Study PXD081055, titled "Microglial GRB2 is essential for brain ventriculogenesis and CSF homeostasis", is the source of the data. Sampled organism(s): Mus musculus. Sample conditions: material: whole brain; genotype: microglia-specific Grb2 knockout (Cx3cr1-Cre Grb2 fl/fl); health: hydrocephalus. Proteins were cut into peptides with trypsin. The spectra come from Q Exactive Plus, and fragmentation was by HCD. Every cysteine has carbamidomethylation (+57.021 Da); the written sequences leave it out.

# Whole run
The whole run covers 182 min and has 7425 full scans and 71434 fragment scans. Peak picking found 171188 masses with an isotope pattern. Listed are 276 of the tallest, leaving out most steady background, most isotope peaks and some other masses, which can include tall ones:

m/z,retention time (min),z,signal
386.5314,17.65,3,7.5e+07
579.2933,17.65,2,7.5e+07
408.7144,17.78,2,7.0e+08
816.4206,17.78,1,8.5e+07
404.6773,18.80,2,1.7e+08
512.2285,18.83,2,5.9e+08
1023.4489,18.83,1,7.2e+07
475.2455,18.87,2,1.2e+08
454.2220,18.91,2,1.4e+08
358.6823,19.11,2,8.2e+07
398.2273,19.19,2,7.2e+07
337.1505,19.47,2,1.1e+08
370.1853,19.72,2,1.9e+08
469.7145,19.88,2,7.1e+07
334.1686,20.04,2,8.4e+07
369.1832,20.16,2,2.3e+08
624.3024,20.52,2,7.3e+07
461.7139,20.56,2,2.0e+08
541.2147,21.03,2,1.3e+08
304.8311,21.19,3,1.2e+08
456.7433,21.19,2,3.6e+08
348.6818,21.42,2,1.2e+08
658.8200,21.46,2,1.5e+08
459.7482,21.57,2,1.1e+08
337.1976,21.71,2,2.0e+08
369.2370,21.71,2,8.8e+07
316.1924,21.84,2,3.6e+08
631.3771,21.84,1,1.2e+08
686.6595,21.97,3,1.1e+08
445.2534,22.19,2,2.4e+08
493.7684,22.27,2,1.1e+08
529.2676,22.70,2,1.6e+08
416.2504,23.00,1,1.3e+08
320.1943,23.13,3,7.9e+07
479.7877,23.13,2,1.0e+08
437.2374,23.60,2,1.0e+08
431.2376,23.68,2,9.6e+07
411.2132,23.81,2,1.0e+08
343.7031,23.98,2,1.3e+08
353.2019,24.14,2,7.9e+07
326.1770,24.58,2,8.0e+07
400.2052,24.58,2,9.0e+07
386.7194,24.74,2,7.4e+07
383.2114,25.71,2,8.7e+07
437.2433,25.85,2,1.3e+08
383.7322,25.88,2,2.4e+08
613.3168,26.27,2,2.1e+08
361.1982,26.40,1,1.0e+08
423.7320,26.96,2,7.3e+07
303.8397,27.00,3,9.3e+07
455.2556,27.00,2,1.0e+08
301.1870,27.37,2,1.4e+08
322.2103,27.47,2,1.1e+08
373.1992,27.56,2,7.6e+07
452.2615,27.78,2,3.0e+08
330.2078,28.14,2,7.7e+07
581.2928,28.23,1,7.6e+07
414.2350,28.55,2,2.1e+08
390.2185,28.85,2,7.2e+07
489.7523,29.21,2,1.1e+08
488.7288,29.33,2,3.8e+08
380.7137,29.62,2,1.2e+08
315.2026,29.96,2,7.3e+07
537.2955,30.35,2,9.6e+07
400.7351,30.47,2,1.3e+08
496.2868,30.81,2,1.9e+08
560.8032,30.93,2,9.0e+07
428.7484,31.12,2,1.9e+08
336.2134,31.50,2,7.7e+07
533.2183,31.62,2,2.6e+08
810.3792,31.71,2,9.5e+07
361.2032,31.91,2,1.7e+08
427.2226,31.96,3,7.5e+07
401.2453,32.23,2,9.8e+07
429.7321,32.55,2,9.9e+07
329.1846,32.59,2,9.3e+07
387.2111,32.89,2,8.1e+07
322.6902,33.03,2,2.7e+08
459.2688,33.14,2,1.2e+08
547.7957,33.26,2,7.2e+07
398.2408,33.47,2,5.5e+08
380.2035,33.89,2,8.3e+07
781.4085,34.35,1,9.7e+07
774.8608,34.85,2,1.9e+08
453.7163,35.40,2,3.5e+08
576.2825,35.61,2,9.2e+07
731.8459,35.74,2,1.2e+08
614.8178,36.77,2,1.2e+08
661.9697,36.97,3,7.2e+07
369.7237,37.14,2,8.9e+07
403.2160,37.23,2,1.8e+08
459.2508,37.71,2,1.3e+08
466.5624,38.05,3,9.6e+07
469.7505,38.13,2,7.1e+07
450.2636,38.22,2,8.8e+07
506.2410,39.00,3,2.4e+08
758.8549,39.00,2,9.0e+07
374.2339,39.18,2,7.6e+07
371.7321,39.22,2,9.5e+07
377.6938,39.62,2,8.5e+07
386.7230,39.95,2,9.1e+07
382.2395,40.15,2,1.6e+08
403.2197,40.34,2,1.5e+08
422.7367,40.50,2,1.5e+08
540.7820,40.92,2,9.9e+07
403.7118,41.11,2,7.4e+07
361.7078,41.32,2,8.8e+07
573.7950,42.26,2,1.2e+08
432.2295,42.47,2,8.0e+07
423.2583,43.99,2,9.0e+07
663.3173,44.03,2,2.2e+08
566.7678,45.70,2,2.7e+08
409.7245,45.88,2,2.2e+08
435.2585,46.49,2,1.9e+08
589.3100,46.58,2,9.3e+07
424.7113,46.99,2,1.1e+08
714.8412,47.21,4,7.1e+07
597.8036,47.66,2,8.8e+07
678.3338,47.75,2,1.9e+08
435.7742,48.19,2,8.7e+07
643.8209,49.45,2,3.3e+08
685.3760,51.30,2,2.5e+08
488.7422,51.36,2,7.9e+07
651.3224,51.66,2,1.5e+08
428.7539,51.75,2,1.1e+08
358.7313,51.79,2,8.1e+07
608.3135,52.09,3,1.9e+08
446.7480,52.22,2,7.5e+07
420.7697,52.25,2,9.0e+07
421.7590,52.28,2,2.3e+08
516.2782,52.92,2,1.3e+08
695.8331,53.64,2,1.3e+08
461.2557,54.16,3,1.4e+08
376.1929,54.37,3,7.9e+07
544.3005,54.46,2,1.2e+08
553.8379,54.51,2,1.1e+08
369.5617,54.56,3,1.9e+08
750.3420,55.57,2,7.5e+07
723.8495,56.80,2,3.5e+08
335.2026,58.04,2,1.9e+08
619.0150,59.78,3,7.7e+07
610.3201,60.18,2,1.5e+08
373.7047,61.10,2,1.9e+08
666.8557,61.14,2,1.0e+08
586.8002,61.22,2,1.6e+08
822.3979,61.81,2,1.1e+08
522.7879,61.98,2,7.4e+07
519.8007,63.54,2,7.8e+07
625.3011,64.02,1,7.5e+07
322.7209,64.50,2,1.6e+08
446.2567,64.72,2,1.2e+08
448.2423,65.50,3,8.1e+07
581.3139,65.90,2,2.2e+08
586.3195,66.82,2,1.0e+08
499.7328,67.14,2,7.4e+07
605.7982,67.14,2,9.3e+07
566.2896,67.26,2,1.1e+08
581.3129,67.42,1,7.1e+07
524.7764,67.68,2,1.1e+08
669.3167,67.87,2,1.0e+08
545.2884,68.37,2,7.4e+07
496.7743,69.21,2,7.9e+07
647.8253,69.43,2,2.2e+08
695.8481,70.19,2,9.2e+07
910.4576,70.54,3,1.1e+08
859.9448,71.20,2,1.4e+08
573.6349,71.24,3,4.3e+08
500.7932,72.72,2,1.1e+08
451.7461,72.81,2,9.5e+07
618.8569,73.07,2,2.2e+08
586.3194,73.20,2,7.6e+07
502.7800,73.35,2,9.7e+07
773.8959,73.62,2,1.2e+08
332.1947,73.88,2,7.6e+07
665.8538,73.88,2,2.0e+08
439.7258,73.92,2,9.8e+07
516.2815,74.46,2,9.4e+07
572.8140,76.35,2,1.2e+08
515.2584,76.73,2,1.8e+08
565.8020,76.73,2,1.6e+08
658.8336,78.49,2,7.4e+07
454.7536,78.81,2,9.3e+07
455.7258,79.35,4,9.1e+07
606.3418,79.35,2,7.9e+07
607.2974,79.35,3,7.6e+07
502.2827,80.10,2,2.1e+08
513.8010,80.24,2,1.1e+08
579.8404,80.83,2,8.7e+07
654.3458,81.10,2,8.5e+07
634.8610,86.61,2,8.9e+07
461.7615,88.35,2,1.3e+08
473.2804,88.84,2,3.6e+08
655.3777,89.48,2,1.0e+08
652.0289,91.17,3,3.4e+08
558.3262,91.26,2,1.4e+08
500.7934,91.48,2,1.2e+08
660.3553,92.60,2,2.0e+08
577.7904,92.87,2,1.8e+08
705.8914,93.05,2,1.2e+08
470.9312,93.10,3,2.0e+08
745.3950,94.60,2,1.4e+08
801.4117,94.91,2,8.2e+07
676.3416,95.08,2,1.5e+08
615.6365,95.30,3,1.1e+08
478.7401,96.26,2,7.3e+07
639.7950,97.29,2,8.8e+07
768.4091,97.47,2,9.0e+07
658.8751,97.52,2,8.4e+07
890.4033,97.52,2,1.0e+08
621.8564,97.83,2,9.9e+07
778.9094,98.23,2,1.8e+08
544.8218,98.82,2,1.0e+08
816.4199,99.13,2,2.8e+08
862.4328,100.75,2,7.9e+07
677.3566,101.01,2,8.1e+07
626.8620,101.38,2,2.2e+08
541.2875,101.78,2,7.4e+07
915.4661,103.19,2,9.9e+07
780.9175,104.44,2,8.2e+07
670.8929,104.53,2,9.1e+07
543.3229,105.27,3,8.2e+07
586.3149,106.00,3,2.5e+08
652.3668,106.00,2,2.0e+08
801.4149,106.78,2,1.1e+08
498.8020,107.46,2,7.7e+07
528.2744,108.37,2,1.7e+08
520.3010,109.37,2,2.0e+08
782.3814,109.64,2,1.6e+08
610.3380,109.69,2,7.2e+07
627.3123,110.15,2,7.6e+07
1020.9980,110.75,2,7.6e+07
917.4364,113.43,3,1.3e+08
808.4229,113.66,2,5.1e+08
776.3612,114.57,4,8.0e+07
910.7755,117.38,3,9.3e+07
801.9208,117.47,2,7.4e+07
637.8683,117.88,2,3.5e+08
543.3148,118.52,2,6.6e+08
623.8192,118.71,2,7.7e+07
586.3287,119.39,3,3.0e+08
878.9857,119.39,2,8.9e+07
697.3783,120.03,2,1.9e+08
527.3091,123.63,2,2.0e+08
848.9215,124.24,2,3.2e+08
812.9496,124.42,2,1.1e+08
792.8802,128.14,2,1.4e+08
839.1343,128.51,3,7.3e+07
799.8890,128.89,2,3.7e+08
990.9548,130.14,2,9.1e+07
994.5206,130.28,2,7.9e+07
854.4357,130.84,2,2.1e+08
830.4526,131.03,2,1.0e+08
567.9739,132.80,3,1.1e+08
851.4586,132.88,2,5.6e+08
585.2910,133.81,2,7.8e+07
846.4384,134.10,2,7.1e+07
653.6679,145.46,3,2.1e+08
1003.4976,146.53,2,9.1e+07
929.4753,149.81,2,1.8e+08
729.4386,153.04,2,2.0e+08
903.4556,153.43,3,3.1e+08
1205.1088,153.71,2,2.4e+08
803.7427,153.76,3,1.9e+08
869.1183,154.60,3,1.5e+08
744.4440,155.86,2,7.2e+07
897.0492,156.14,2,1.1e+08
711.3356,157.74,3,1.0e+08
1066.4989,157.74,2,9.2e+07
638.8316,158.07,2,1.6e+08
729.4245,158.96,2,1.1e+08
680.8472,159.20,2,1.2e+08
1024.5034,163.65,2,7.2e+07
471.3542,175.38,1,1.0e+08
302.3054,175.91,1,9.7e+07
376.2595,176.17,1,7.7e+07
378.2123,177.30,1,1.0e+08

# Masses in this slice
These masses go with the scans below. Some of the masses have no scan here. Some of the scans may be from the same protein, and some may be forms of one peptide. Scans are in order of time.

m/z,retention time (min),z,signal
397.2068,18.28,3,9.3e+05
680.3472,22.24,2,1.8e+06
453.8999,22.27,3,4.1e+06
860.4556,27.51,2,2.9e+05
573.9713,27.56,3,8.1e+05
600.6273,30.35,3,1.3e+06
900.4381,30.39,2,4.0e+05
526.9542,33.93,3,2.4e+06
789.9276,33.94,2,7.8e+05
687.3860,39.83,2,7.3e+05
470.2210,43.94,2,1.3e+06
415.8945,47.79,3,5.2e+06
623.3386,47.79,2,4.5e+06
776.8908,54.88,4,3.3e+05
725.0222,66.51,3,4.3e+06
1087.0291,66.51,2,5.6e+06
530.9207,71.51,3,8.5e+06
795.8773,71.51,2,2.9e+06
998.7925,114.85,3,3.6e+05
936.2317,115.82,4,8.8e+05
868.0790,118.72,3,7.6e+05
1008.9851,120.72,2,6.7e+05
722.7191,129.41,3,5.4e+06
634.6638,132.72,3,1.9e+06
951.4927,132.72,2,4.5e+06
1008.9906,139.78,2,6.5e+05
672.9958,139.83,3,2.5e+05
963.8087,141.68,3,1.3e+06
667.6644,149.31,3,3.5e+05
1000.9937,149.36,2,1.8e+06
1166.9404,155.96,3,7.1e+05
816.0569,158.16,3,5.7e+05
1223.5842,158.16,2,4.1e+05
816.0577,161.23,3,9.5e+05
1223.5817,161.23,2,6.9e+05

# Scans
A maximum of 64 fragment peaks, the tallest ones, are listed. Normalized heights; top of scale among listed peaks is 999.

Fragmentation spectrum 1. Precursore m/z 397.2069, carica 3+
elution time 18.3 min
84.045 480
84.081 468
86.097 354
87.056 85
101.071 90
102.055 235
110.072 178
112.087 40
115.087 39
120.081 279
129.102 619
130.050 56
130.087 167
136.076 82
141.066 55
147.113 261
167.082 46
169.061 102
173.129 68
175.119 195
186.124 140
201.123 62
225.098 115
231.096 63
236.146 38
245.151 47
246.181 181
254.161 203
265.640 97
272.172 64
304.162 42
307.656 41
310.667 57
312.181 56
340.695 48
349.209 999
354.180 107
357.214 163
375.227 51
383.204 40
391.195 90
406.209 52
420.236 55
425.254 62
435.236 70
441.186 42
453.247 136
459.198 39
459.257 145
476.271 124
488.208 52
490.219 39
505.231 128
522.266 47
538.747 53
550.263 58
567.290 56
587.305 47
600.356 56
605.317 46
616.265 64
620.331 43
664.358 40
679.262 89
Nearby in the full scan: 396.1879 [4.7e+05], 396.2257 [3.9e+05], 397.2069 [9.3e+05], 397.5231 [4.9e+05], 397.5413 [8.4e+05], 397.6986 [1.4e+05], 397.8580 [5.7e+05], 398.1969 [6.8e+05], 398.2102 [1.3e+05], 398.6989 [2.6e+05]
Plausible peptides:
  EGGKVNETEVK [0.99]
Explained peaks: Imm-E-H2O at 84.045, Imm-K-NH3 at 84.081, Imm-N at 87.056, a1 at 102.055, y1-H2O at 129.102, y1-NH3 at 130.087, y1 at 147.113, b2-H2O at 169.061, y2 at 246.181, b4-H2O at 354.180, y3-H2O at 357.214, y3 at 375.227, b5-H2O at 453.247, y4 at 476.271, b6-H2O at 567.290, y5-H2O at 587.305, y5 at 605.317

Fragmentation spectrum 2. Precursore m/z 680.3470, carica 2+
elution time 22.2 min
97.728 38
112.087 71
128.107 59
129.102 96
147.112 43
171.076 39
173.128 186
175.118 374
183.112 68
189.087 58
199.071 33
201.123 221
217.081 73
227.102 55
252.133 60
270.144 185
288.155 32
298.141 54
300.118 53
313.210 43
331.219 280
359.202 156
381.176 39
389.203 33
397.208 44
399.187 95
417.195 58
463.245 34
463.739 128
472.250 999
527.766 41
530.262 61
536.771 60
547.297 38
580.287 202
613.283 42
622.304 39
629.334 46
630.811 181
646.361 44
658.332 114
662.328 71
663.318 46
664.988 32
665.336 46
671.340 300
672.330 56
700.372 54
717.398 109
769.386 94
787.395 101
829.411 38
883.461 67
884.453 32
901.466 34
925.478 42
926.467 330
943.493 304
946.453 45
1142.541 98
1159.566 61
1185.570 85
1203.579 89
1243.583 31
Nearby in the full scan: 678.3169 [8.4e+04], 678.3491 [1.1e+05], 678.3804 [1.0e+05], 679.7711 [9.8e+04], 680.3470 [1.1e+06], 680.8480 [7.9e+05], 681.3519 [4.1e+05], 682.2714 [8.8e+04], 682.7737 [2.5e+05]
Plausible peptides:
  VTSEPEAVSERR [0.99]
Explained peaks: Imm-R-NH3 at 112.087, int TS-H2O at 171.076, a2 at 173.128, y1 at 175.118, b2-H2O at 183.112, int TS at 189.087, int SE-H2O at 199.071, b2 at 201.123, int SE at 217.081, int EP at 227.102, b3-H2O at 270.144, b3 at 288.155, int PEA at 298.141, y2-H2O at 313.210, y2 at 331.219, y6++ at 359.202, a4 at 389.203, int PEAV at 397.208, b4-H2O at 399.187, b4 at 417.195, y8-H2O++ at 463.245, y8-NH3++ at 463.739, y8++ at 472.250, y9-H2O++ at 527.766, y4-NH3 at 530.262, y9++ at 536.771, y4 at 547.297, y10++ at 580.287, int PEAVSE at 613.283, y11-NH3++ at 622.304, y5-NH3 at 629.334, y11++ at 630.811, y5 at 646.361, precursor-H2O++ at 671.340, y6-NH3 at 700.372, y6 at 717.398, y7-NH3 at 829.411, y8-H2O at 925.478, y8-NH3 at 926.467, y8 at 943.493, y10-NH3 at 1142.541, y10 at 1159.566, b11 at 1185.570, y11-NH3 at 1243.583

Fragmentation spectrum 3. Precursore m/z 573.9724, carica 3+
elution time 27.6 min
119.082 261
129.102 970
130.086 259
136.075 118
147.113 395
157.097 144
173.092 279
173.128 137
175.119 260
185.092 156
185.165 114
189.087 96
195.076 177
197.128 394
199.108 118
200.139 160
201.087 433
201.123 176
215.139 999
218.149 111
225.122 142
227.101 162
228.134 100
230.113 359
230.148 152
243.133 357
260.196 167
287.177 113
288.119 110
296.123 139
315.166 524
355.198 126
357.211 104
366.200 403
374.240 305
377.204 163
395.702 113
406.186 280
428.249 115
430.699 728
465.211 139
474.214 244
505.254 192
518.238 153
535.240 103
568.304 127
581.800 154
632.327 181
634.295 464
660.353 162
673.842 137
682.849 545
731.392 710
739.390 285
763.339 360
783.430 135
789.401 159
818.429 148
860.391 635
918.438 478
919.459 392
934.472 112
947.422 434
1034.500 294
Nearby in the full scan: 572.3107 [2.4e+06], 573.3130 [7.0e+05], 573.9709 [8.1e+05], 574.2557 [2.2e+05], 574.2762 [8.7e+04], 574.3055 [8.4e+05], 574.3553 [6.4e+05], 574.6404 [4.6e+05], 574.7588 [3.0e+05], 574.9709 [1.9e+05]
Plausible peptides:
  ELITTKDTSPEKTEK [0.99]
Explained peaks: y1-H2O at 129.102, y1-NH3 at 130.086, y1 at 147.113, a2 at 215.139, b2-H2O at 225.122, b2 at 243.133, int PEK at 355.198, y6++ at 366.200, y3 at 377.204, y10++ at 581.800, y11++ at 632.327, y12-H2O++ at 673.842, y12++ at 682.849, y6 at 731.392, y13++ at 739.390, b7-H2O at 783.430, y7 at 818.429, y9 at 1034.500

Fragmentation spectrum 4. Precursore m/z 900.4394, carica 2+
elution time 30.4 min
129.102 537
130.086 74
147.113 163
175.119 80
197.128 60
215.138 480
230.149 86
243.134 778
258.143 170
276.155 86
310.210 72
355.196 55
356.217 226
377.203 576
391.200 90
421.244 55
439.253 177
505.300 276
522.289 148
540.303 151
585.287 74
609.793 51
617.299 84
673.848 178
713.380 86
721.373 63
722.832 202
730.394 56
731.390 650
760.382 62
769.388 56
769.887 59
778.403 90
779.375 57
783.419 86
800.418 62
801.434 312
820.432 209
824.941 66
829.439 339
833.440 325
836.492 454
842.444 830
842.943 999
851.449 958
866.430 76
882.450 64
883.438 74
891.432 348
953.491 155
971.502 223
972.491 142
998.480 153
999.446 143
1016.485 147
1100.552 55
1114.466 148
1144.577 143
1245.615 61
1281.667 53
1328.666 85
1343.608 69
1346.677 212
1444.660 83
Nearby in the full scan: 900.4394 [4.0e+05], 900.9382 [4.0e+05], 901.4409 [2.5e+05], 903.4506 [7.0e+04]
Against scan 3, the neutral mass is about 79.97 Da heavier. The peaks in common include scan 3's b2, y1, y3 and y6. Shifted by that mass, divided by the ion's charge: scan 3's y9 to 1114.466, y12++ to 722.832, y13++ to 779.375.
Plausible peptides:
  ELITTKDTS(+79.97)PEKTEK [0.98]
Explained peaks: y1-H2O at 129.102, y1-NH3 at 130.086, y1 at 147.113, a2 at 215.138, int TK at 230.149, b2 at 243.134, y2-H2O at 258.143, y2 at 276.155, int PEK at 355.196, b3 at 356.217, y3 at 377.203, b4-H2O at 439.253, y4 at 505.300, b5-H2O at 540.303, int PEKTE at 585.287, y12-H3PO4++ at 673.848, y6-H2O at 713.380, y12++ at 722.832, y6 at 731.390, b14-H3PO4++ at 778.403, y13++ at 779.375, b7-H2O at 783.419, y7-H3PO4 at 800.418, b7 at 801.434, precursor-H3PO4++ at 851.449, precursor-H2O++ at 891.432, b9-H3PO4 at 971.502, y8 at 999.446, y9-H3PO4 at 1016.485, y9 at 1114.466, y10-H3PO4 at 1144.577, y11 at 1343.608, y12-H3PO4 at 1346.677, y12 at 1444.660

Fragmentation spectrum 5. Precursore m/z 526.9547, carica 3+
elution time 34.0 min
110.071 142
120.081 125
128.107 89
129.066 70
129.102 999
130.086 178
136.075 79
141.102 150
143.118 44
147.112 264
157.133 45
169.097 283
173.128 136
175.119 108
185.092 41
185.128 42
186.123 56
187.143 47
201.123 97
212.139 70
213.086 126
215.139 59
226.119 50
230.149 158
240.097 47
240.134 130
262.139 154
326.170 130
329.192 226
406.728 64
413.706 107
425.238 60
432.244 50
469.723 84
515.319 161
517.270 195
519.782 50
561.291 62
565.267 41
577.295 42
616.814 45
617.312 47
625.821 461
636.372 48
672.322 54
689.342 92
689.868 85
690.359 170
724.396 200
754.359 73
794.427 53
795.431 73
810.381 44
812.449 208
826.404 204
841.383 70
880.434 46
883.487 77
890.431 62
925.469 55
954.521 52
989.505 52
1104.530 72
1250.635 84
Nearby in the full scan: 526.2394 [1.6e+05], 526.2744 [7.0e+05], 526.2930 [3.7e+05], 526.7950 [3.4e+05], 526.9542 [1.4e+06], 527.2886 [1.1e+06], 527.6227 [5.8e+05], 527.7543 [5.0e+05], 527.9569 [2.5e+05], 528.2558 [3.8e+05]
Plausible peptides:
  VTKPDLVHQEAVDK [0.99]
Explained peaks: Imm-H at 110.071, y1-H2O at 129.102, y1-NH3 at 130.086, y1 at 147.112, a2 at 173.128, b2 at 201.123, y2 at 262.139, int PDL at 326.170, y7++ at 413.706, int PDLV at 425.238, y4 at 432.244, y9++ at 519.782, y5 at 561.291, y10++ at 577.295, y11-H2O++ at 616.814, y11-NH3++ at 617.312, y11++ at 625.821, b6-H2O at 636.372, y6-NH3 at 672.322, y6 at 689.342, y12++ at 689.868, int PDLVHQ at 690.359, y7 at 826.404, y8 at 925.469, y11 at 1250.635

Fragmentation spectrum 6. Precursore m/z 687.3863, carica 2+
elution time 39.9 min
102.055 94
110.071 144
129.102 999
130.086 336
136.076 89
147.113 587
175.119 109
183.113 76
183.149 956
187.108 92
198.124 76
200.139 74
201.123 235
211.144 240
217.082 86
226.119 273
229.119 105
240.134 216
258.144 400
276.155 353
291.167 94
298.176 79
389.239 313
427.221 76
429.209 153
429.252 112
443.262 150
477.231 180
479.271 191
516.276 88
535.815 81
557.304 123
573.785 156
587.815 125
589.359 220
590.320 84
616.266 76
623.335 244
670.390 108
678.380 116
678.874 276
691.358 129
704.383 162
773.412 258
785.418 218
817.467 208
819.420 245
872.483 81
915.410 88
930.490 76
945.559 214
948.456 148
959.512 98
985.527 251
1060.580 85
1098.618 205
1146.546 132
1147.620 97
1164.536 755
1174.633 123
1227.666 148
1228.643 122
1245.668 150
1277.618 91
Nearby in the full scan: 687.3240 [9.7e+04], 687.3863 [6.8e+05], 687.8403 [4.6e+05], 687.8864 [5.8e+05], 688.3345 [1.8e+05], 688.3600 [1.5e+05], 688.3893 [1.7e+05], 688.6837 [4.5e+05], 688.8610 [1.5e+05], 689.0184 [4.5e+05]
Plausible peptides:
  KANDKLDTVLEK [0.99]
Explained peaks: Imm-E at 102.055, y1-H2O at 129.102, y1-NH3 at 130.086, y1 at 147.113, b2-NH3 at 183.113, b2 at 200.139, int TV at 201.123, int DT at 217.082, int LD at 229.119, y2-H2O at 258.144, y2 at 276.155, y3 at 389.239, b4 at 429.209, b5 at 557.304, y10++ at 587.815, y5 at 589.359, y11++ at 623.335, b6 at 670.390, precursor-H2O++ at 678.380, precursor-NH3++ at 678.874, y6 at 704.383, b7 at 785.418, y7 at 817.467, y8 at 945.559, b9 at 985.527, y9 at 1060.580, b10 at 1098.618, y10 at 1174.633, b11 at 1227.666, y11-NH3 at 1228.643, y11 at 1245.668

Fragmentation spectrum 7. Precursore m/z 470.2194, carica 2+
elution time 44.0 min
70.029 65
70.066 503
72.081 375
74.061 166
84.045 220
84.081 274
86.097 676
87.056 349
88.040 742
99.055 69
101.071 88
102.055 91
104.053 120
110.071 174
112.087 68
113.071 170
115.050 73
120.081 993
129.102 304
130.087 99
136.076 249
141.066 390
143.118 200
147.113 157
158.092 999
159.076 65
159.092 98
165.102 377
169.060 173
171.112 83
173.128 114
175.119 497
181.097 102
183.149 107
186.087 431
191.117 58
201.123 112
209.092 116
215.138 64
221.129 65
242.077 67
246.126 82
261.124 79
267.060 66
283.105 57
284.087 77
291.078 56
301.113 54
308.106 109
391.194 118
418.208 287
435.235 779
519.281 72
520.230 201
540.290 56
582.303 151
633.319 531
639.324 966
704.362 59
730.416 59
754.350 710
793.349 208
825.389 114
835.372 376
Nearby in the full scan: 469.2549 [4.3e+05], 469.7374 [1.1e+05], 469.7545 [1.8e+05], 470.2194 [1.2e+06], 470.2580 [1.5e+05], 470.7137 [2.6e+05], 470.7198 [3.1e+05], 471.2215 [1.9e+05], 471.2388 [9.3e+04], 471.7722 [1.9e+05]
Plausible peptides:
  NAN(+0.98)GFPYR [0.99]
Explained peaks: Imm-P at 70.066, a1 at 87.056, Imm-R-NH3 at 112.087, Imm-F at 120.081, Imm-Y at 136.076, a2 at 158.092, b2-NH3 at 169.060, y1 at 175.119, b2 at 186.087, int PY at 261.124, b3-H2O at 283.105, b3-NH3 at 284.087, b3 at 301.113, y3-NH3 at 418.208, y3 at 435.235, y4 at 582.303, y5 at 639.324, y6 at 754.350, y7 at 825.389

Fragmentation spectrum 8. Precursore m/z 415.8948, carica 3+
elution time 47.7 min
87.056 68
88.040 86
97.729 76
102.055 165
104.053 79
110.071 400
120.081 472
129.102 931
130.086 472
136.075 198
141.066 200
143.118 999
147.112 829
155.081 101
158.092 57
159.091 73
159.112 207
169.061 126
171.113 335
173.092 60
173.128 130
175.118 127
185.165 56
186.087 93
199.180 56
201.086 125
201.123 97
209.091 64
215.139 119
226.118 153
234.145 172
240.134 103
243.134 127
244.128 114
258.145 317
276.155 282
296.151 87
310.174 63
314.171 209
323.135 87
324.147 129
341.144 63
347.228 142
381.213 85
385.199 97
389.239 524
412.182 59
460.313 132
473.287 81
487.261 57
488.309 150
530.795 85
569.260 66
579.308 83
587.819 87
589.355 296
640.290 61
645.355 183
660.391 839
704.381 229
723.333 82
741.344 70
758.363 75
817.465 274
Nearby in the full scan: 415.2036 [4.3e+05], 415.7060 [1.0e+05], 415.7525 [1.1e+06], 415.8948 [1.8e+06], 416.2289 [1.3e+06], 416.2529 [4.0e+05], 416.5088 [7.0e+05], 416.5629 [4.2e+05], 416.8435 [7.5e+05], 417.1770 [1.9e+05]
Relative to scan 6, the neutral mass is about 128.10 Da lighter. The peaks in common include that scan's y1, y2, y3, y5, y6, y7 and y10++.
Plausible peptides:
  ANDKLDTVLEK [0.99]
Explained peaks: Imm-N at 87.056, Imm-D at 88.040, Imm-E at 102.055, y1-H2O at 129.102, y1-NH3 at 130.086, y1 at 147.112, a2 at 158.092, b2-NH3 at 169.061, b2 at 186.087, y2-H2O at 258.145, y2 at 276.155, y3 at 389.239, b4-NH3 at 412.182, y8++ at 473.287, y4 at 488.309, y9++ at 530.795, y10-NH3++ at 579.308, y10++ at 587.819, y5 at 589.355, b6-NH3 at 640.290, y6 at 704.381, b7-NH3 at 741.344, b7 at 758.363, y7 at 817.465

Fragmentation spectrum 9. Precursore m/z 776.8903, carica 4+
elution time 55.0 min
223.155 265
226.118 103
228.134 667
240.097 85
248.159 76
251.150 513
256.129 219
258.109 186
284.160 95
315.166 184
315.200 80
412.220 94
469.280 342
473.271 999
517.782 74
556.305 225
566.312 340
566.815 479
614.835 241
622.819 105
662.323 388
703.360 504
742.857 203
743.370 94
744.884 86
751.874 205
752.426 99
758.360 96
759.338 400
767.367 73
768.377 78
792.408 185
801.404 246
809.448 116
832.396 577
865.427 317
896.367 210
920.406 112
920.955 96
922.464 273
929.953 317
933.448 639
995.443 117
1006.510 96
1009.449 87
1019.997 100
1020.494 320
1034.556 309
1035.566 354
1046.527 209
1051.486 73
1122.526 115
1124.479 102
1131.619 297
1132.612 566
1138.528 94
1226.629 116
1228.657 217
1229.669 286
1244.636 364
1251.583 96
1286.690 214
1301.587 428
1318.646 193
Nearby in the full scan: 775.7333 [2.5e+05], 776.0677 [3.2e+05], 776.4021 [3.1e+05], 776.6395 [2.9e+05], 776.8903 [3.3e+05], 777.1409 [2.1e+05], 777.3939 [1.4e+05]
Plausible peptides:
  VTTDQEKKETSAPSVQEPTLTETEPQTK selected as M+2 [0.90]
Explained peaks: int PQ at 226.118, y4-H2O++ at 228.134, int QE-H2O at 240.097, y2 at 248.159, int SAP at 256.129, int QE at 258.109, b3-H2O at 284.160, int SVQ at 315.166, int PSVQ at 412.220, y4 at 473.271, y11++ at 622.819, y6 at 703.360, b14-H2O++ at 742.857, b14++ at 751.874, b15++ at 801.404, y7 at 832.396, b16++ at 865.427, b17-H2O++ at 920.955, b17++ at 929.953, y8 at 933.448, b19-H2O++ at 1019.997, b19-NH3++ at 1020.494, y9 at 1046.527, y11-H2O at 1226.629, y11 at 1244.636, b12 at 1318.646

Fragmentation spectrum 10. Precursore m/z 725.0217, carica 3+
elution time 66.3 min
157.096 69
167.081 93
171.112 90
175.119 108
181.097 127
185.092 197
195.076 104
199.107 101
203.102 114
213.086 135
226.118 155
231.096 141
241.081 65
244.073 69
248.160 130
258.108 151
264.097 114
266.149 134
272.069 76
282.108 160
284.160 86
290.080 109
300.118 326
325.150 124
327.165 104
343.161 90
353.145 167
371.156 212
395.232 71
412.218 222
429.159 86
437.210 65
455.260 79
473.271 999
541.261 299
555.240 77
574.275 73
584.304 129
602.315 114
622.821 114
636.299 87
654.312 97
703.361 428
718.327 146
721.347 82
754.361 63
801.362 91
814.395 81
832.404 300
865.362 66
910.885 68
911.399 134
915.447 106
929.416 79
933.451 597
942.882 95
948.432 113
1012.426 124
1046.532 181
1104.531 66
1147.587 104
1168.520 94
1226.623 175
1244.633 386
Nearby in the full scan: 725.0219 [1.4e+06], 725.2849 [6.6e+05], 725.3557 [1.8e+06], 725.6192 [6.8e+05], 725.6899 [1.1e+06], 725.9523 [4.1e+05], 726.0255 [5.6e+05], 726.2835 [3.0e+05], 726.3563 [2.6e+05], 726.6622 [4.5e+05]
Plausible peptides:
  ETSAPSVQEPTLTETEPQTK [0.99]
Explained peaks: int PS-CO at 157.096, int PS-H2O at 167.081, int PT-CO at 171.112, int PT-H2O at 181.097, int PS at 185.092, int PT at 199.107, a2 at 203.102, b2-H2O at 213.086, int PQ at 226.118, b2 at 231.096, y2 at 248.160, int QE at 258.108, int PSV-H2O at 266.149, int PSV at 284.160, b3-H2O at 300.118, int PQT at 327.165, int SAPS at 343.161, b4-H2O at 371.156, int PSVQ at 412.218, y4-H2O at 455.260, y4 at 473.271, int PSVQE at 541.261, b6-H2O at 555.240, y5-H2O at 584.304, y5 at 602.315, y11++ at 622.821, b7-H2O at 654.312, y6 at 703.361, y7-H2O at 814.395, y7 at 832.404, y8-H2O at 915.447, b9 at 929.416, y8 at 933.451, y9 at 1046.532, y10 at 1147.587, y11-H2O at 1226.623, y11 at 1244.633
Further peaks fit a co-eluting peptide: ECPSDECGAGVFM(+15.99)GSHFDR, charge 3, m/z 725.29; its peaks: y1 at 175.119, b2 at 290.080, y3 at 437.210, y4 at 574.275, y6 at 718.327, y7 at 865.362, y8 at 1012.426, y10 at 1168.520

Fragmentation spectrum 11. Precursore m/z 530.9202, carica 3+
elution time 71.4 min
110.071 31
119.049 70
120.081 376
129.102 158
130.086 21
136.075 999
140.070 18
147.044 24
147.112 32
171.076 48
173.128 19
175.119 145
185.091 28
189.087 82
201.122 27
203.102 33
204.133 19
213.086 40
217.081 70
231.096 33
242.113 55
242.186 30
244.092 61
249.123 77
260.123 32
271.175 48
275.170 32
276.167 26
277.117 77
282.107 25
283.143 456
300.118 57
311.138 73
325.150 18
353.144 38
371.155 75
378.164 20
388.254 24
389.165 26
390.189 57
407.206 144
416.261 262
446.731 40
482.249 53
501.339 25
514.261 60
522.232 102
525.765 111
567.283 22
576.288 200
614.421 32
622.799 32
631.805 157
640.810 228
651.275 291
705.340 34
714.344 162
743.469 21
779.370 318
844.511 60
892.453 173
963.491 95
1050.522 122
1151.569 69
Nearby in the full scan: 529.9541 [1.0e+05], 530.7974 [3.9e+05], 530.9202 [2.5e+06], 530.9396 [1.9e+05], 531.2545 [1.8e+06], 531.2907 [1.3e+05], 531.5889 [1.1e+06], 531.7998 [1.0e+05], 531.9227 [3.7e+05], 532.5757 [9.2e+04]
Plausible peptides:
  YFETSALKEDMTR [0.99]
Explained peaks: Imm-F at 120.081, Imm-Y at 136.075, int TS-H2O at 171.076, y1 at 175.119, int TS at 189.087, int ET-CO at 203.102, int ET-H2O at 213.086, int ET at 231.096, int TSA-H2O at 242.113, int LK at 242.186, int FE-CO at 249.123, int TSA at 260.123, y2 at 276.167, int FE at 277.117, a2 at 283.143, b2 at 311.138, int FET at 378.164, int ETSA at 389.165, y6++ at 390.189, y3 at 407.206, y7++ at 446.731, y8++ at 482.249, y4 at 522.232, y9++ at 525.765, y10-H2O++ at 567.283, y10++ at 576.288, y11-H2O++ at 631.805, y11++ at 640.810, y5 at 651.275, y12-H2O++ at 705.340, y12++ at 714.344, y6 at 779.370, y7 at 892.453, y8 at 963.491, y9 at 1050.522, y10 at 1151.569

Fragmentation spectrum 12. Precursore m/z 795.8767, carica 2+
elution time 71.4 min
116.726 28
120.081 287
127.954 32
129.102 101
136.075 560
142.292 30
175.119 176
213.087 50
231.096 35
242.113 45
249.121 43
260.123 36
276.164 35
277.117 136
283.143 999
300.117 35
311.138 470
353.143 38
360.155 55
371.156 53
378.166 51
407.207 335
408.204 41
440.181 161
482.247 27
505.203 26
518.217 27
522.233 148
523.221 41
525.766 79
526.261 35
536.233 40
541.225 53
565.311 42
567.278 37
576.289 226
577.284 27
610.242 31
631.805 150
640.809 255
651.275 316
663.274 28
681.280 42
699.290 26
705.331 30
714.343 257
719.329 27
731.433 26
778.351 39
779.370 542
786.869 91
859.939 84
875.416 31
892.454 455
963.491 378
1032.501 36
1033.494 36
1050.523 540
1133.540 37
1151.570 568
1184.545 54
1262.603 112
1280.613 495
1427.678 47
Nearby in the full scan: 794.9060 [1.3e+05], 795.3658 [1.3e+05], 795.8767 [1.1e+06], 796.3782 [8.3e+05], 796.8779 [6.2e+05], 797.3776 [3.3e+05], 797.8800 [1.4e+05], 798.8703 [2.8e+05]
Same neutral mass as scan 11, in a different charge state and at about the same time. The peaks in common include scan 11's y8, y8++, y9, y9++, y10, y10++, y11++ and y12++.
Plausible peptides:
  YFETSALKEDMTR [0.99]
Explained peaks: Imm-F at 120.081, Imm-Y at 136.075, y1 at 175.119, int ET-H2O at 213.087, int ET at 231.096, int TSA-H2O at 242.113, int FE-CO at 249.121, int TSA at 260.123, y2 at 276.164, int FE at 277.117, a2 at 283.143, b2 at 311.138, int FET-H2O at 360.155, int FET at 378.166, y3 at 407.207, b3 at 440.181, y8++ at 482.247, y4-NH3 at 505.203, y4 at 522.233, b4-H2O at 523.221, y9++ at 525.766, b9-H2O++ at 526.261, b4 at 541.225, y10-H2O++ at 567.278, y10++ at 576.289, y11-H2O++ at 631.805, y11++ at 640.809, y5 at 651.275, b6-H2O at 681.280, b6 at 699.290, y12++ at 714.343, y6 at 779.370, precursor-H2O++ at 786.869, y7 at 892.454, y8 at 963.491, y9-NH3 at 1033.494, y9 at 1050.523, y10 at 1151.570, b10 at 1184.545, y11-H2O at 1262.603, y11 at 1280.613, y12 at 1427.678

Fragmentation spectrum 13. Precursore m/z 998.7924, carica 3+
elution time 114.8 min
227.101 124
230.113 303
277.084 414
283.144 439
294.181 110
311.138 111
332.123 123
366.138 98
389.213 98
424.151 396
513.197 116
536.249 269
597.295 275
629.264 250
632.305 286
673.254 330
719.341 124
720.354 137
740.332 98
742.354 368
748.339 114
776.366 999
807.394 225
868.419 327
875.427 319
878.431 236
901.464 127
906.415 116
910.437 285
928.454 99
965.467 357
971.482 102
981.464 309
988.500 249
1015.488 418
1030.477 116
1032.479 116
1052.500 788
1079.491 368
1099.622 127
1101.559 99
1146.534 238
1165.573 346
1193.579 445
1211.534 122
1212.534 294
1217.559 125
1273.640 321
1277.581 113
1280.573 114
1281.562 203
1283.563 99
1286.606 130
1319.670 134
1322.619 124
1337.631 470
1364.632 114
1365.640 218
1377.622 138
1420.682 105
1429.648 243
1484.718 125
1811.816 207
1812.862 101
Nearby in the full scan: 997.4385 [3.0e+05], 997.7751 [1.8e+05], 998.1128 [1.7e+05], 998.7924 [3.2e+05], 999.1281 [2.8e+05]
Plausible peptides:
  M(+15.99)EFPEQEKFPSSFAEPLDKGEMEFK selected as M+1 [0.90]
Explained peaks: b2 at 277.084, y2 at 294.181, b3 at 424.151, y4-H2O at 536.249, y10++ at 597.295, y6 at 740.332, y7 at 868.419, y16++ at 906.415, y9-NH3 at 1079.491, y10 at 1193.579, b21-H2O++ at 1211.534, y11 at 1322.619

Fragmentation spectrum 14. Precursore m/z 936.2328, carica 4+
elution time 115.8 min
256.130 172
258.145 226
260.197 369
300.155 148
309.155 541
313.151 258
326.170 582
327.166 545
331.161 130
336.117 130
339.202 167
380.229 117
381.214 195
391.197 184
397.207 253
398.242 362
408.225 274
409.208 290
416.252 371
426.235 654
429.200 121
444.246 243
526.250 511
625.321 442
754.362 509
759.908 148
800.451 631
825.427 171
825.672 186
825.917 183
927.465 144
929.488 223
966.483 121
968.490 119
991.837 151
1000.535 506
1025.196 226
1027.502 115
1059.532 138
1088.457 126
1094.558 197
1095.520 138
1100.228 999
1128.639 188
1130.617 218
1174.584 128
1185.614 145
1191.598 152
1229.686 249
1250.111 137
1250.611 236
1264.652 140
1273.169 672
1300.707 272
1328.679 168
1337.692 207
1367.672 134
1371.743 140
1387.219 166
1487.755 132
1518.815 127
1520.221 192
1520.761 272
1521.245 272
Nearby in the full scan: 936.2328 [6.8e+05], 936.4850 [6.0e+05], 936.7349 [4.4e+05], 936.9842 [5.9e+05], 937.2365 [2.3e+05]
Plausible peptides:
  GLSSVPEVAEVEPTTKADQGLDFAATKAEPSQLDIK [0.90]
Explained peaks: b3 at 258.145, y2 at 260.197, int EVA at 300.155, int PSQ at 313.151, int VPE at 326.170, b4-H2O at 327.166, int FAAT at 391.197, int PEVA at 397.207, a5 at 416.252, b5-H2O at 426.235, int EVAE at 429.200, b5 at 444.246, int PEVAE at 526.250, int PEVAEV at 625.321, y14++ at 759.908, y7 at 800.451, y8 at 929.488, y28+++ at 991.837, y9 at 1000.535, y20++ at 1059.532, y31+++ at 1100.228, y10 at 1128.639, y11 at 1229.686, y24-NH3++ at 1264.652, y24++ at 1273.169, y12 at 1300.707, y25-H2O++ at 1328.679, y25++ at 1337.692, y13 at 1371.743, y26++ at 1387.219, y14 at 1518.815

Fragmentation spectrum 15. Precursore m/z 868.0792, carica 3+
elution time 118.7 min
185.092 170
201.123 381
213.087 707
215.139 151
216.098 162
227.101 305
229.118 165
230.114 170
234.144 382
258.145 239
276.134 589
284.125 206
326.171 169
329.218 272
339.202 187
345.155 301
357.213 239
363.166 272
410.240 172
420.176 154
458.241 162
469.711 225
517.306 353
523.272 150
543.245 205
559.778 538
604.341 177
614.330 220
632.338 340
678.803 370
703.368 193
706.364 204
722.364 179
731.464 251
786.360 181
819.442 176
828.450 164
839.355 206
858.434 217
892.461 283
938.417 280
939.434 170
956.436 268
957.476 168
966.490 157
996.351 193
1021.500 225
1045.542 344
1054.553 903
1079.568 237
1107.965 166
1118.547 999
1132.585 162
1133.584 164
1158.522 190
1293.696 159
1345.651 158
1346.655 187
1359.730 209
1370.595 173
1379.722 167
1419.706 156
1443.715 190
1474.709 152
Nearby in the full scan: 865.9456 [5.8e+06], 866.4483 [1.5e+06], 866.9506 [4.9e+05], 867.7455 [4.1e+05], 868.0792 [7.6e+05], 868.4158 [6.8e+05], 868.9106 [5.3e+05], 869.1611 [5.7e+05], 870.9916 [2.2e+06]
Plausible peptides:
  EYYKN(+0.98)GTVMAPDLPEM(+15.99)LDLAGTR selected as M+1 [0.85]
Explained peaks: int AGT at 230.114, int GTV at 258.145, b4-NH3++ at 284.125, int PDL at 326.171, b7-H2O++ at 420.176, b8-H2O++ at 469.711, y5 at 517.306, y10++ at 559.778, y6-H2O at 614.330, y6 at 632.338, y13++ at 722.364, b7-H2O at 839.355, y8 at 892.461, b8-H2O at 938.417, b8 at 956.436, y9 at 1021.500, y10-CH4SO at 1054.553, y10 at 1118.547, b10 at 1158.522, y12 at 1346.655, b12 at 1370.595, y13-CH4SO at 1379.722, y13 at 1443.715

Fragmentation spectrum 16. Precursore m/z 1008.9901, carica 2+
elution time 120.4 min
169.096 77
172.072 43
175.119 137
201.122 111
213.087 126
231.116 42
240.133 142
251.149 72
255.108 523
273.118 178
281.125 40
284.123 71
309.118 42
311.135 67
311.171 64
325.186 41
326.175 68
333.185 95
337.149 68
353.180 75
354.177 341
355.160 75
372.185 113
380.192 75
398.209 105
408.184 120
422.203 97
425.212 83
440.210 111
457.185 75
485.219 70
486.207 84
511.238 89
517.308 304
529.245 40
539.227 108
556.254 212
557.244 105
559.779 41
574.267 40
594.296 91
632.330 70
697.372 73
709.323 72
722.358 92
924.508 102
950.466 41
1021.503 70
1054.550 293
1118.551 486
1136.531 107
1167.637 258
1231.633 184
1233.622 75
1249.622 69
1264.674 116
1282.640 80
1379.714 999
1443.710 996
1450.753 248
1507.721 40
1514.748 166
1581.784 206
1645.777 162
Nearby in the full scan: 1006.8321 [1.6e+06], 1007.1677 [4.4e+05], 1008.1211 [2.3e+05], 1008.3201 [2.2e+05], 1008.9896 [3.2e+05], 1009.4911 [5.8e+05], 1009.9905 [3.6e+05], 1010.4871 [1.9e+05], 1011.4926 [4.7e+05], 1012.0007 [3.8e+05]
Plausible peptides:
  NGTVMAPDLPEM(+15.99)LDLAGTR [0.99]
Explained peaks: int AP at 169.096, b2 at 172.072, y1 at 175.119, int TV at 201.122, int PD at 213.087, int VM at 231.116, b3-H2O at 255.108, b3 at 273.118, int APD at 284.123, y3 at 333.185, b4-H2O at 354.177, b4-NH3 at 355.160, b4 at 372.185, b5-H2O at 485.219, b5-NH3 at 486.207, y5 at 517.308, b6-H2O at 556.254, b6-NH3 at 557.244, y10++ at 559.779, b6 at 574.267, y6 at 632.330, y13++ at 722.358, y9 at 1021.503, y10-CH4SO at 1054.550, y10 at 1118.551, y11-CH4SO at 1167.637, y11 at 1231.633, y13-CH4SO at 1379.714, y13 at 1443.710, y14-CH4SO at 1450.753, y14 at 1514.748, y15-CH4SO at 1581.784, y15 at 1645.777

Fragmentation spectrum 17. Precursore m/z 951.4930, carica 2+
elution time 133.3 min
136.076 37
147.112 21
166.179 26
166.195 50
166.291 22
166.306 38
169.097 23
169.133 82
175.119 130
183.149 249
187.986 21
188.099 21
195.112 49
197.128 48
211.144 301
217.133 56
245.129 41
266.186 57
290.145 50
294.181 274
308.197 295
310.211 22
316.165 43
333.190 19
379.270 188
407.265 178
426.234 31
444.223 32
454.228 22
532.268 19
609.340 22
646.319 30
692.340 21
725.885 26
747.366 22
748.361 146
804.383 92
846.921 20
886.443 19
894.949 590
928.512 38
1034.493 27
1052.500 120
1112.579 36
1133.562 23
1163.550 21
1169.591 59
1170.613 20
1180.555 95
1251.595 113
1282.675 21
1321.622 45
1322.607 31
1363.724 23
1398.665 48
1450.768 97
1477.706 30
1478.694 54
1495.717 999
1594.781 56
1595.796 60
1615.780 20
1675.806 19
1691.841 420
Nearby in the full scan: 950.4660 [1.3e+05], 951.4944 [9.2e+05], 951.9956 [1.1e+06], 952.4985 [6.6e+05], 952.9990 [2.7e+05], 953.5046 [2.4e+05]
Plausible peptides:
  LPPVPFAQTFGTNLEDR [0.99]
Explained peaks: int PV-CO at 169.133, y1 at 175.119, a2 at 183.149, int PP at 195.112, int PV at 197.128, b2 at 211.144, int PF-CO at 217.133, int PF at 245.129, y2 at 290.145, int PPV at 294.181, b3 at 308.197, int PFA at 316.165, a4 at 379.270, b4 at 407.265, int PFAQ at 444.223, y4 at 532.268, int PPVPFA at 609.340, y5 at 646.319, int PFAQTF at 692.340, y6 at 747.366, y13++ at 748.361, y7 at 804.383, y16-NH3++ at 886.443, y16++ at 894.949, y9-H2O at 1034.493, y9 at 1052.500, y10 at 1180.555, y11 at 1251.595, y12 at 1398.665, y13-H2O at 1477.706, y13-NH3 at 1478.694, y13 at 1495.717, y14 at 1594.781, b15-NH3 at 1595.796, y15 at 1691.841

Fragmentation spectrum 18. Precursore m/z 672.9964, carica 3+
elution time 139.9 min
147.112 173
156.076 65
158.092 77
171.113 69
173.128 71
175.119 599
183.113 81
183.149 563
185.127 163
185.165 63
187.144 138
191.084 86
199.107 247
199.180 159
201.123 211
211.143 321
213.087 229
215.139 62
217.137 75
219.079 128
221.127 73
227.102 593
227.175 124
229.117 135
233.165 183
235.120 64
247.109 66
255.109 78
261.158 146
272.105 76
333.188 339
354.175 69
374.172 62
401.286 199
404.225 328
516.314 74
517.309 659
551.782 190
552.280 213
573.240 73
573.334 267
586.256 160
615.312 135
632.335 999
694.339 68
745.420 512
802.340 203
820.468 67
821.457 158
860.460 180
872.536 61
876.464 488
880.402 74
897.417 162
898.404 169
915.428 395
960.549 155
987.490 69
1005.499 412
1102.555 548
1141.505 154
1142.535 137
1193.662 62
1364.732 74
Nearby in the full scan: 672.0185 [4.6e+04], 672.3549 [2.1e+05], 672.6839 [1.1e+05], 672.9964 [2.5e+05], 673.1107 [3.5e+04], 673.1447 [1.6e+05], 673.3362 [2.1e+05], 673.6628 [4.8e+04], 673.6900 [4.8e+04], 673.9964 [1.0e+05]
Same neutral mass as scan 16, in a different charge state, but 19 min later. A modification may sit on another residue here, which would move the fragments between the two sites. Recurring here: that scan's y1, y3, y5 and y6.
Plausible peptides:
  NGTVM(+15.99)APDLPEMLDLAGTR [0.99]
Explained peaks: y1-NH3 at 158.092, int TV-CO at 173.128, y1 at 175.119, int TV-H2O at 183.113, int LP-CO at 183.149, int LA at 185.127, int M(+15.99)A-CO at 191.084, int PE-CO at 199.107, int TV at 201.123, int LP at 211.143, int PD at 213.087, int M(+15.99)A at 219.079, int PE at 227.102, int DL at 229.117, int VM(+15.99) at 247.109, b3-H2O at 255.109, y3 at 333.188, b4-H2O at 354.175, int EML at 374.172, y4 at 404.225, y5 at 517.309, y10++ at 551.782, y10++ M+1 at 552.280, int PEMLD at 586.256, y6-NH3 at 615.312, y6 at 632.335, y7 at 745.420, b8 at 802.340, y8 at 876.464, b9-H2O at 897.417, b9-NH3 at 898.404, b9 at 915.428, y9-H2O at 987.490, y9 at 1005.499, y10 at 1102.555

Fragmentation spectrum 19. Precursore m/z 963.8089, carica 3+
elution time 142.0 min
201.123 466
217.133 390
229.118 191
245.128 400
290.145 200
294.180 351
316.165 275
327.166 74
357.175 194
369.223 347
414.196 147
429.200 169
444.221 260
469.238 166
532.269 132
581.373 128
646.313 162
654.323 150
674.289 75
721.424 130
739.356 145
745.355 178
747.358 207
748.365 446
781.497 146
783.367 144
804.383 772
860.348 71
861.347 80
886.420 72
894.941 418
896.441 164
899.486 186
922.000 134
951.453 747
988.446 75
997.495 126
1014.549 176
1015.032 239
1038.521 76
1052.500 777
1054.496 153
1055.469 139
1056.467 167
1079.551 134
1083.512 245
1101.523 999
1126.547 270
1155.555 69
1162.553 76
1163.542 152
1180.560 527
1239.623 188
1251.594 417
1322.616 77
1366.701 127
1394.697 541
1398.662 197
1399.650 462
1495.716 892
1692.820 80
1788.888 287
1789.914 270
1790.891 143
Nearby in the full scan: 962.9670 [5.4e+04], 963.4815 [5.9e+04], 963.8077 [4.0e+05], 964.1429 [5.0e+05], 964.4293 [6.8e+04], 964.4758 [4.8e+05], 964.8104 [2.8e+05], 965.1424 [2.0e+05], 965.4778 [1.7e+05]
Relative to scan 17, this peptide measures about 987.43 Da heavier. Shared peaks include scan 17's y7, y9, y10, y11, y12, y13, y13++ and y16++. Moved by the same mass: scan 17's b4 to 1394.697 (b13 here).
Plausible peptides:
  DLQGMEGEKLPPVPFAQTFGTNLEDR [0.99]
Explained peaks: a2 at 201.123, int PF-CO at 217.133, b2 at 229.118, int PF at 245.128, y2 at 290.145, int PPV at 294.180, int PFA at 316.165, b3 at 357.175, b4 at 414.196, int PFAQ at 444.221, y4 at 532.269, y5 at 646.313, b6 at 674.289, y13-H2O++ at 739.356, y6 at 747.358, y13++ at 748.365, y7 at 804.383, b8 at 860.348, y16++ at 894.941, y8 at 951.453, b9 at 988.446, y9 at 1052.500, b10-H2O at 1083.512, b10 at 1101.523, y10-H2O at 1162.553, y10-NH3 at 1163.542, y10 at 1180.560, y11 at 1251.594, a13 at 1366.701, b13 at 1394.697, y12 at 1398.662, y13 at 1495.716, b16-NH3 at 1692.820, y16 at 1788.888

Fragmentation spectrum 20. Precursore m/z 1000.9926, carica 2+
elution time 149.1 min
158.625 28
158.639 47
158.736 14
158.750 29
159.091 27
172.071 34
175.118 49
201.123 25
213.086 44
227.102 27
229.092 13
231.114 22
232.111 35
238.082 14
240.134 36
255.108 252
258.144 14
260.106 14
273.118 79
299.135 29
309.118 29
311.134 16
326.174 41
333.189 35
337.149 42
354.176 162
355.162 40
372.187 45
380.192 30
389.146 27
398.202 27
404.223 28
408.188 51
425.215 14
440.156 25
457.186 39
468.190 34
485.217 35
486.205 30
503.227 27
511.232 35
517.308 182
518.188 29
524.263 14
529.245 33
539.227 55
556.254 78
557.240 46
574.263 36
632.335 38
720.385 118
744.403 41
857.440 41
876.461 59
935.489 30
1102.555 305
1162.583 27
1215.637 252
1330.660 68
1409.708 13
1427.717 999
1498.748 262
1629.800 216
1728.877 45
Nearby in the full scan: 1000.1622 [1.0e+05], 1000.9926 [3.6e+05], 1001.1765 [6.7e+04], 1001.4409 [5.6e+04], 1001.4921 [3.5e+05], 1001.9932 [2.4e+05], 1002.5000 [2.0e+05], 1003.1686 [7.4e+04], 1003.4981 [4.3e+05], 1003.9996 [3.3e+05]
Relative to scan 16, this peptide measures about 15.99 Da lighter. Shared peaks include that scan's b2, b3, b4, b6, y1, y3, y5 and y6. Moved by the same mass: that scan's y10 to 1102.555, y11 to 1215.637, y13 to 1427.717, y14 to 1498.748, y15 to 1629.800.
Plausible peptides:
  NGTVMAPDLPEMLDLAGTR [0.99]
Explained peaks: b2 at 172.071, y1 at 175.118, int TV at 201.123, int PD at 213.086, int PE at 227.102, int VM at 231.114, int GTV-H2O at 240.134, b3-H2O at 255.108, int GTV at 258.144, b3 at 273.118, y3 at 333.189, b4-H2O at 354.176, b4-NH3 at 355.162, b4 at 372.187, y4 at 404.223, b5-H2O at 485.217, b5-NH3 at 486.205, b5 at 503.227, y5 at 517.308, b6-H2O at 556.254, b6-NH3 at 557.240, b6 at 574.263, y6 at 632.335, y8 at 876.461, y10 at 1102.555, y11 at 1215.637, y12 at 1330.660, y13-H2O at 1409.708, y13 at 1427.717, y14 at 1498.748, y15 at 1629.800, y16 at 1728.877

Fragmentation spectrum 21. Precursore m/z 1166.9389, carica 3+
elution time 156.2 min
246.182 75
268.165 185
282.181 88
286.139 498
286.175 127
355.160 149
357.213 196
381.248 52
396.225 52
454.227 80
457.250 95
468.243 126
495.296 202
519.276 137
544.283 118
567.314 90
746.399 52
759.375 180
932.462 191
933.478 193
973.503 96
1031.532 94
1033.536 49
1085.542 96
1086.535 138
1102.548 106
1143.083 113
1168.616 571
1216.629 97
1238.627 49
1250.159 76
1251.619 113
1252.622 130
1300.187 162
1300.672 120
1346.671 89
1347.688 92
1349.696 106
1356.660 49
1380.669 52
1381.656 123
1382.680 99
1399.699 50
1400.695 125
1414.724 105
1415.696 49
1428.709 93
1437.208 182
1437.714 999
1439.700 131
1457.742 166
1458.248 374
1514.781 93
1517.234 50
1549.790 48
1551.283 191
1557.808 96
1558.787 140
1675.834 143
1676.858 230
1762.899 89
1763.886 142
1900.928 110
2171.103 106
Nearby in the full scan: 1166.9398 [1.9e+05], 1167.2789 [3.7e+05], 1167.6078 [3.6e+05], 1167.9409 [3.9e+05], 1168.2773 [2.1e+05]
Plausible peptides: no reliable match

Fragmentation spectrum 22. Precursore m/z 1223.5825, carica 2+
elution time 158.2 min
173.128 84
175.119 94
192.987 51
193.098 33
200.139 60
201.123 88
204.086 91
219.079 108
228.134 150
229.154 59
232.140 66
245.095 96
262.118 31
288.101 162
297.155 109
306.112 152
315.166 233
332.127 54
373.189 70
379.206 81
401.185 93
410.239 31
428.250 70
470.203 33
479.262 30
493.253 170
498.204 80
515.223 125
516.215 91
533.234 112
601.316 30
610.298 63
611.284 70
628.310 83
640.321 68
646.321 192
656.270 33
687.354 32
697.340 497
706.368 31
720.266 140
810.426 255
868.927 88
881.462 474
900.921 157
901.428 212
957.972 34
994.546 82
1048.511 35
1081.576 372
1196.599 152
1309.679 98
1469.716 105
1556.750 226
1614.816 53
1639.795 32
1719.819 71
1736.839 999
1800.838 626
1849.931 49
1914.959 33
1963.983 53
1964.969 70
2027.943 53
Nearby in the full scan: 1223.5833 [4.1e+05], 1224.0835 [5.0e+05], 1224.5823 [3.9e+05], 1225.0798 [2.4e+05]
Plausible peptides:
  SMSINLPM(+15.99)SCLDSIALGFNFGR [0.99]
Explained peaks: int SI-CO at 173.128, y1 at 175.119, int IN-CO at 200.139, int SI at 201.123, b2 at 219.079, int IN at 228.134, y2 at 232.140, int PM(+15.99) at 245.095, int FN at 262.118, b3-H2O at 288.101, int SIN-H2O at 297.155, b3 at 306.112, int SIN at 315.166, int PM(+15.99)S at 332.127, y3 at 379.206, b4-H2O at 401.185, int SINL at 428.250, y4 at 493.253, b5-H2O at 515.223, b5-NH3 at 516.215, b5 at 533.234, b6-H2O at 628.310, y5 at 640.321, b6 at 646.321, y6 at 697.340, int PM(+15.99)SCLD at 720.266, y7 at 810.426, y16-CH4SO++ at 868.927, y8 at 881.462, y16++ at 900.921, y16++ M+1 at 901.428, y9 at 994.546, y10 at 1081.576, y11 at 1196.599, y12 at 1309.679, y13 at 1469.716, y14 at 1556.750, y15-CH4SO at 1639.795, y16-CH4SO at 1736.839, y16 at 1800.838, y17-CH4SO at 1849.931, y18 at 2027.943

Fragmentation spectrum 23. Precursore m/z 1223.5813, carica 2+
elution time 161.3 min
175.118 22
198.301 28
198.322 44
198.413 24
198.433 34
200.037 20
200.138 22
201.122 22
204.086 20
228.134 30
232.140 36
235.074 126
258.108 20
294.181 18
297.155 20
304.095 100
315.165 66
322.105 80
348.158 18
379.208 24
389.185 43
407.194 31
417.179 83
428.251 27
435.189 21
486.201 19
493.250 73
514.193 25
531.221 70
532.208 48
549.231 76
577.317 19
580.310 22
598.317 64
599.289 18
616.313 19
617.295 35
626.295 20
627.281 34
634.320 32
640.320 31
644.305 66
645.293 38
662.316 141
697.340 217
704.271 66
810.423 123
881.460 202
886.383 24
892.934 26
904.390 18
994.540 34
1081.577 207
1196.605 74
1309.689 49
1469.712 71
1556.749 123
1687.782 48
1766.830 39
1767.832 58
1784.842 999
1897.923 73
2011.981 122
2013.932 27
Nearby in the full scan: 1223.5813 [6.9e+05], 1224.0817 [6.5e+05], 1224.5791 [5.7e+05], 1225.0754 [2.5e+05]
Same precursor as scan 22, but 3 min later. A modification may sit on another residue here, which would move the fragments between the two sites. Recurring here: that scan's y7, y8, y9, y10, y11, y12, y13 and y14.
Plausible peptides:
  SM(+15.99)SINLPMSCLDSIALGFNFGR [0.99]
Explained peaks: y1 at 175.118, int IN-CO at 200.138, int SI at 201.122, int IN at 228.134, y2 at 232.140, b2 at 235.074, b3-CH4SO at 258.108, int SIN-H2O at 297.155, b3-H2O at 304.095, int SIN at 315.165, b3 at 322.105, int M(+15.99)SI at 348.158, y3 at 379.208, a4 at 407.194, b4-H2O at 417.179, int SINL at 428.251, b4 at 435.189, y4 at 493.250, b5-H2O at 531.221, b5-NH3 at 532.208, b5 at 549.231, b6-CH4SO at 598.317, a6 at 634.320, y5 at 640.320, b6-H2O at 644.305, b6-NH3 at 645.293, b6 at 662.316, y6 at 697.340, int PMSCLD at 704.271, y7 at 810.423, y8 at 881.460, y9 at 994.540, y10 at 1081.577, y11 at 1196.605, y12 at 1309.689, y13 at 1469.712, y14 at 1556.749, y15 at 1687.782, y16-H2O at 1766.830, y16-H2O M+1 at 1767.832, y16 at 1784.842, y17 at 1897.923, y18 at 2011.981

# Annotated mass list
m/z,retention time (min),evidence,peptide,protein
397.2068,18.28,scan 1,EGGKVNETEVK,Map2
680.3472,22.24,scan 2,VTSEPEAVSERR,Map2
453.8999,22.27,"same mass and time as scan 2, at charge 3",VTSEPEAVSERR,Map2
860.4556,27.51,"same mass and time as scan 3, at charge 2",ELITTKDTSPEKTEK,Map2
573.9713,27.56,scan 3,ELITTKDTSPEKTEK,Map2
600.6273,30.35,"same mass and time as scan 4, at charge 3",ELITTKDTS(+79.97)PEKTEK,Map2
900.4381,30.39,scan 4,ELITTKDTS(+79.97)PEKTEK,Map2
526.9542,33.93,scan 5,VTKPDLVHQEAVDK,Map2
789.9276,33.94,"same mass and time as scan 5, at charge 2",VTKPDLVHQEAVDK,Map2
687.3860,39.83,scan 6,KANDKLDTVLEK,Map2
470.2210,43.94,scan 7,NAN(+0.98)GFPYR,Map2
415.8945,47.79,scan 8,ANDKLDTVLEK,Map2
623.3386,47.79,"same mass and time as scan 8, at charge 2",ANDKLDTVLEK,Map2
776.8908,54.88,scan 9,VTTDQEKKETSAPSVQEPTLTETEPQTK selected as M+2,Map2
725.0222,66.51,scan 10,ETSAPSVQEPTLTETEPQTK,Map2
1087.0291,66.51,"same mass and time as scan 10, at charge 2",ETSAPSVQEPTLTETEPQTK,Map2
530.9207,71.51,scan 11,YFETSALKEDMTR,Map2
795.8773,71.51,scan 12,YFETSALKEDMTR,Map2
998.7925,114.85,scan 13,M(+15.99)EFPEQEKFPSSFAEPLDKGEMEFK selected as M+1,Map2
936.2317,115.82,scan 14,GLSSVPEVAEVEPTTKADQGLDFAATKAEPSQLDIK,Map2
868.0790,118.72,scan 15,EYYKN(+0.98)GTVMAPDLPEM(+15.99)LDLAGTR selected as M+1,Map2
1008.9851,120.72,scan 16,NGTVMAPDLPEM(+15.99)LDLAGTR,Map2
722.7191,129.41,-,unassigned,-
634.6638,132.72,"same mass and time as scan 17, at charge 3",LPPVPFAQTFGTNLEDR,Map2
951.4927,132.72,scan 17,LPPVPFAQTFGTNLEDR,Map2
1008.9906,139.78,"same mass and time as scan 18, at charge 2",NGTVM(+15.99)APDLPEMLDLAGTR,Map2
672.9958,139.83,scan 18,NGTVM(+15.99)APDLPEMLDLAGTR,Map2
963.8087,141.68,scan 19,DLQGMEGEKLPPVPFAQTFGTNLEDR,Map2
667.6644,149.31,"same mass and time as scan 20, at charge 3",NGTVMAPDLPEMLDLAGTR,Map2
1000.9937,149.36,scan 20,NGTVMAPDLPEMLDLAGTR,Map2
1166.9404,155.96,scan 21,unassigned,-
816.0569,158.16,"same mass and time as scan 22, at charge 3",SMSINLPM(+15.99)SCLDSIALGFNFGR,Map2
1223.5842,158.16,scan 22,SMSINLPM(+15.99)SCLDSIALGFNFGR,Map2
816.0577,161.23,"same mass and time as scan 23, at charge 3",SM(+15.99)SINLPMSCLDSIALGFNFGR,Map2
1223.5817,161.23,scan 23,SM(+15.99)SINLPMSCLDSIALGFNFGR,Map2

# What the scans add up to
- Scans 1, 2, 3, 4, 5, 6, 7, 8, 9, 10, 11, 12, 13, 14, 15, 16, 17, 18, 19, 20, 22 and 23: 17 peptides of Microtubule-associated protein 2 (Map2, P20357). These scans cover residues 44-51, 159-183, 210-235, 412-439, 518-529, 570-582, 700-721, 796-818, 957-968, 1005-1055, 1107-1117 and 1120-1133 of its 1828 residues.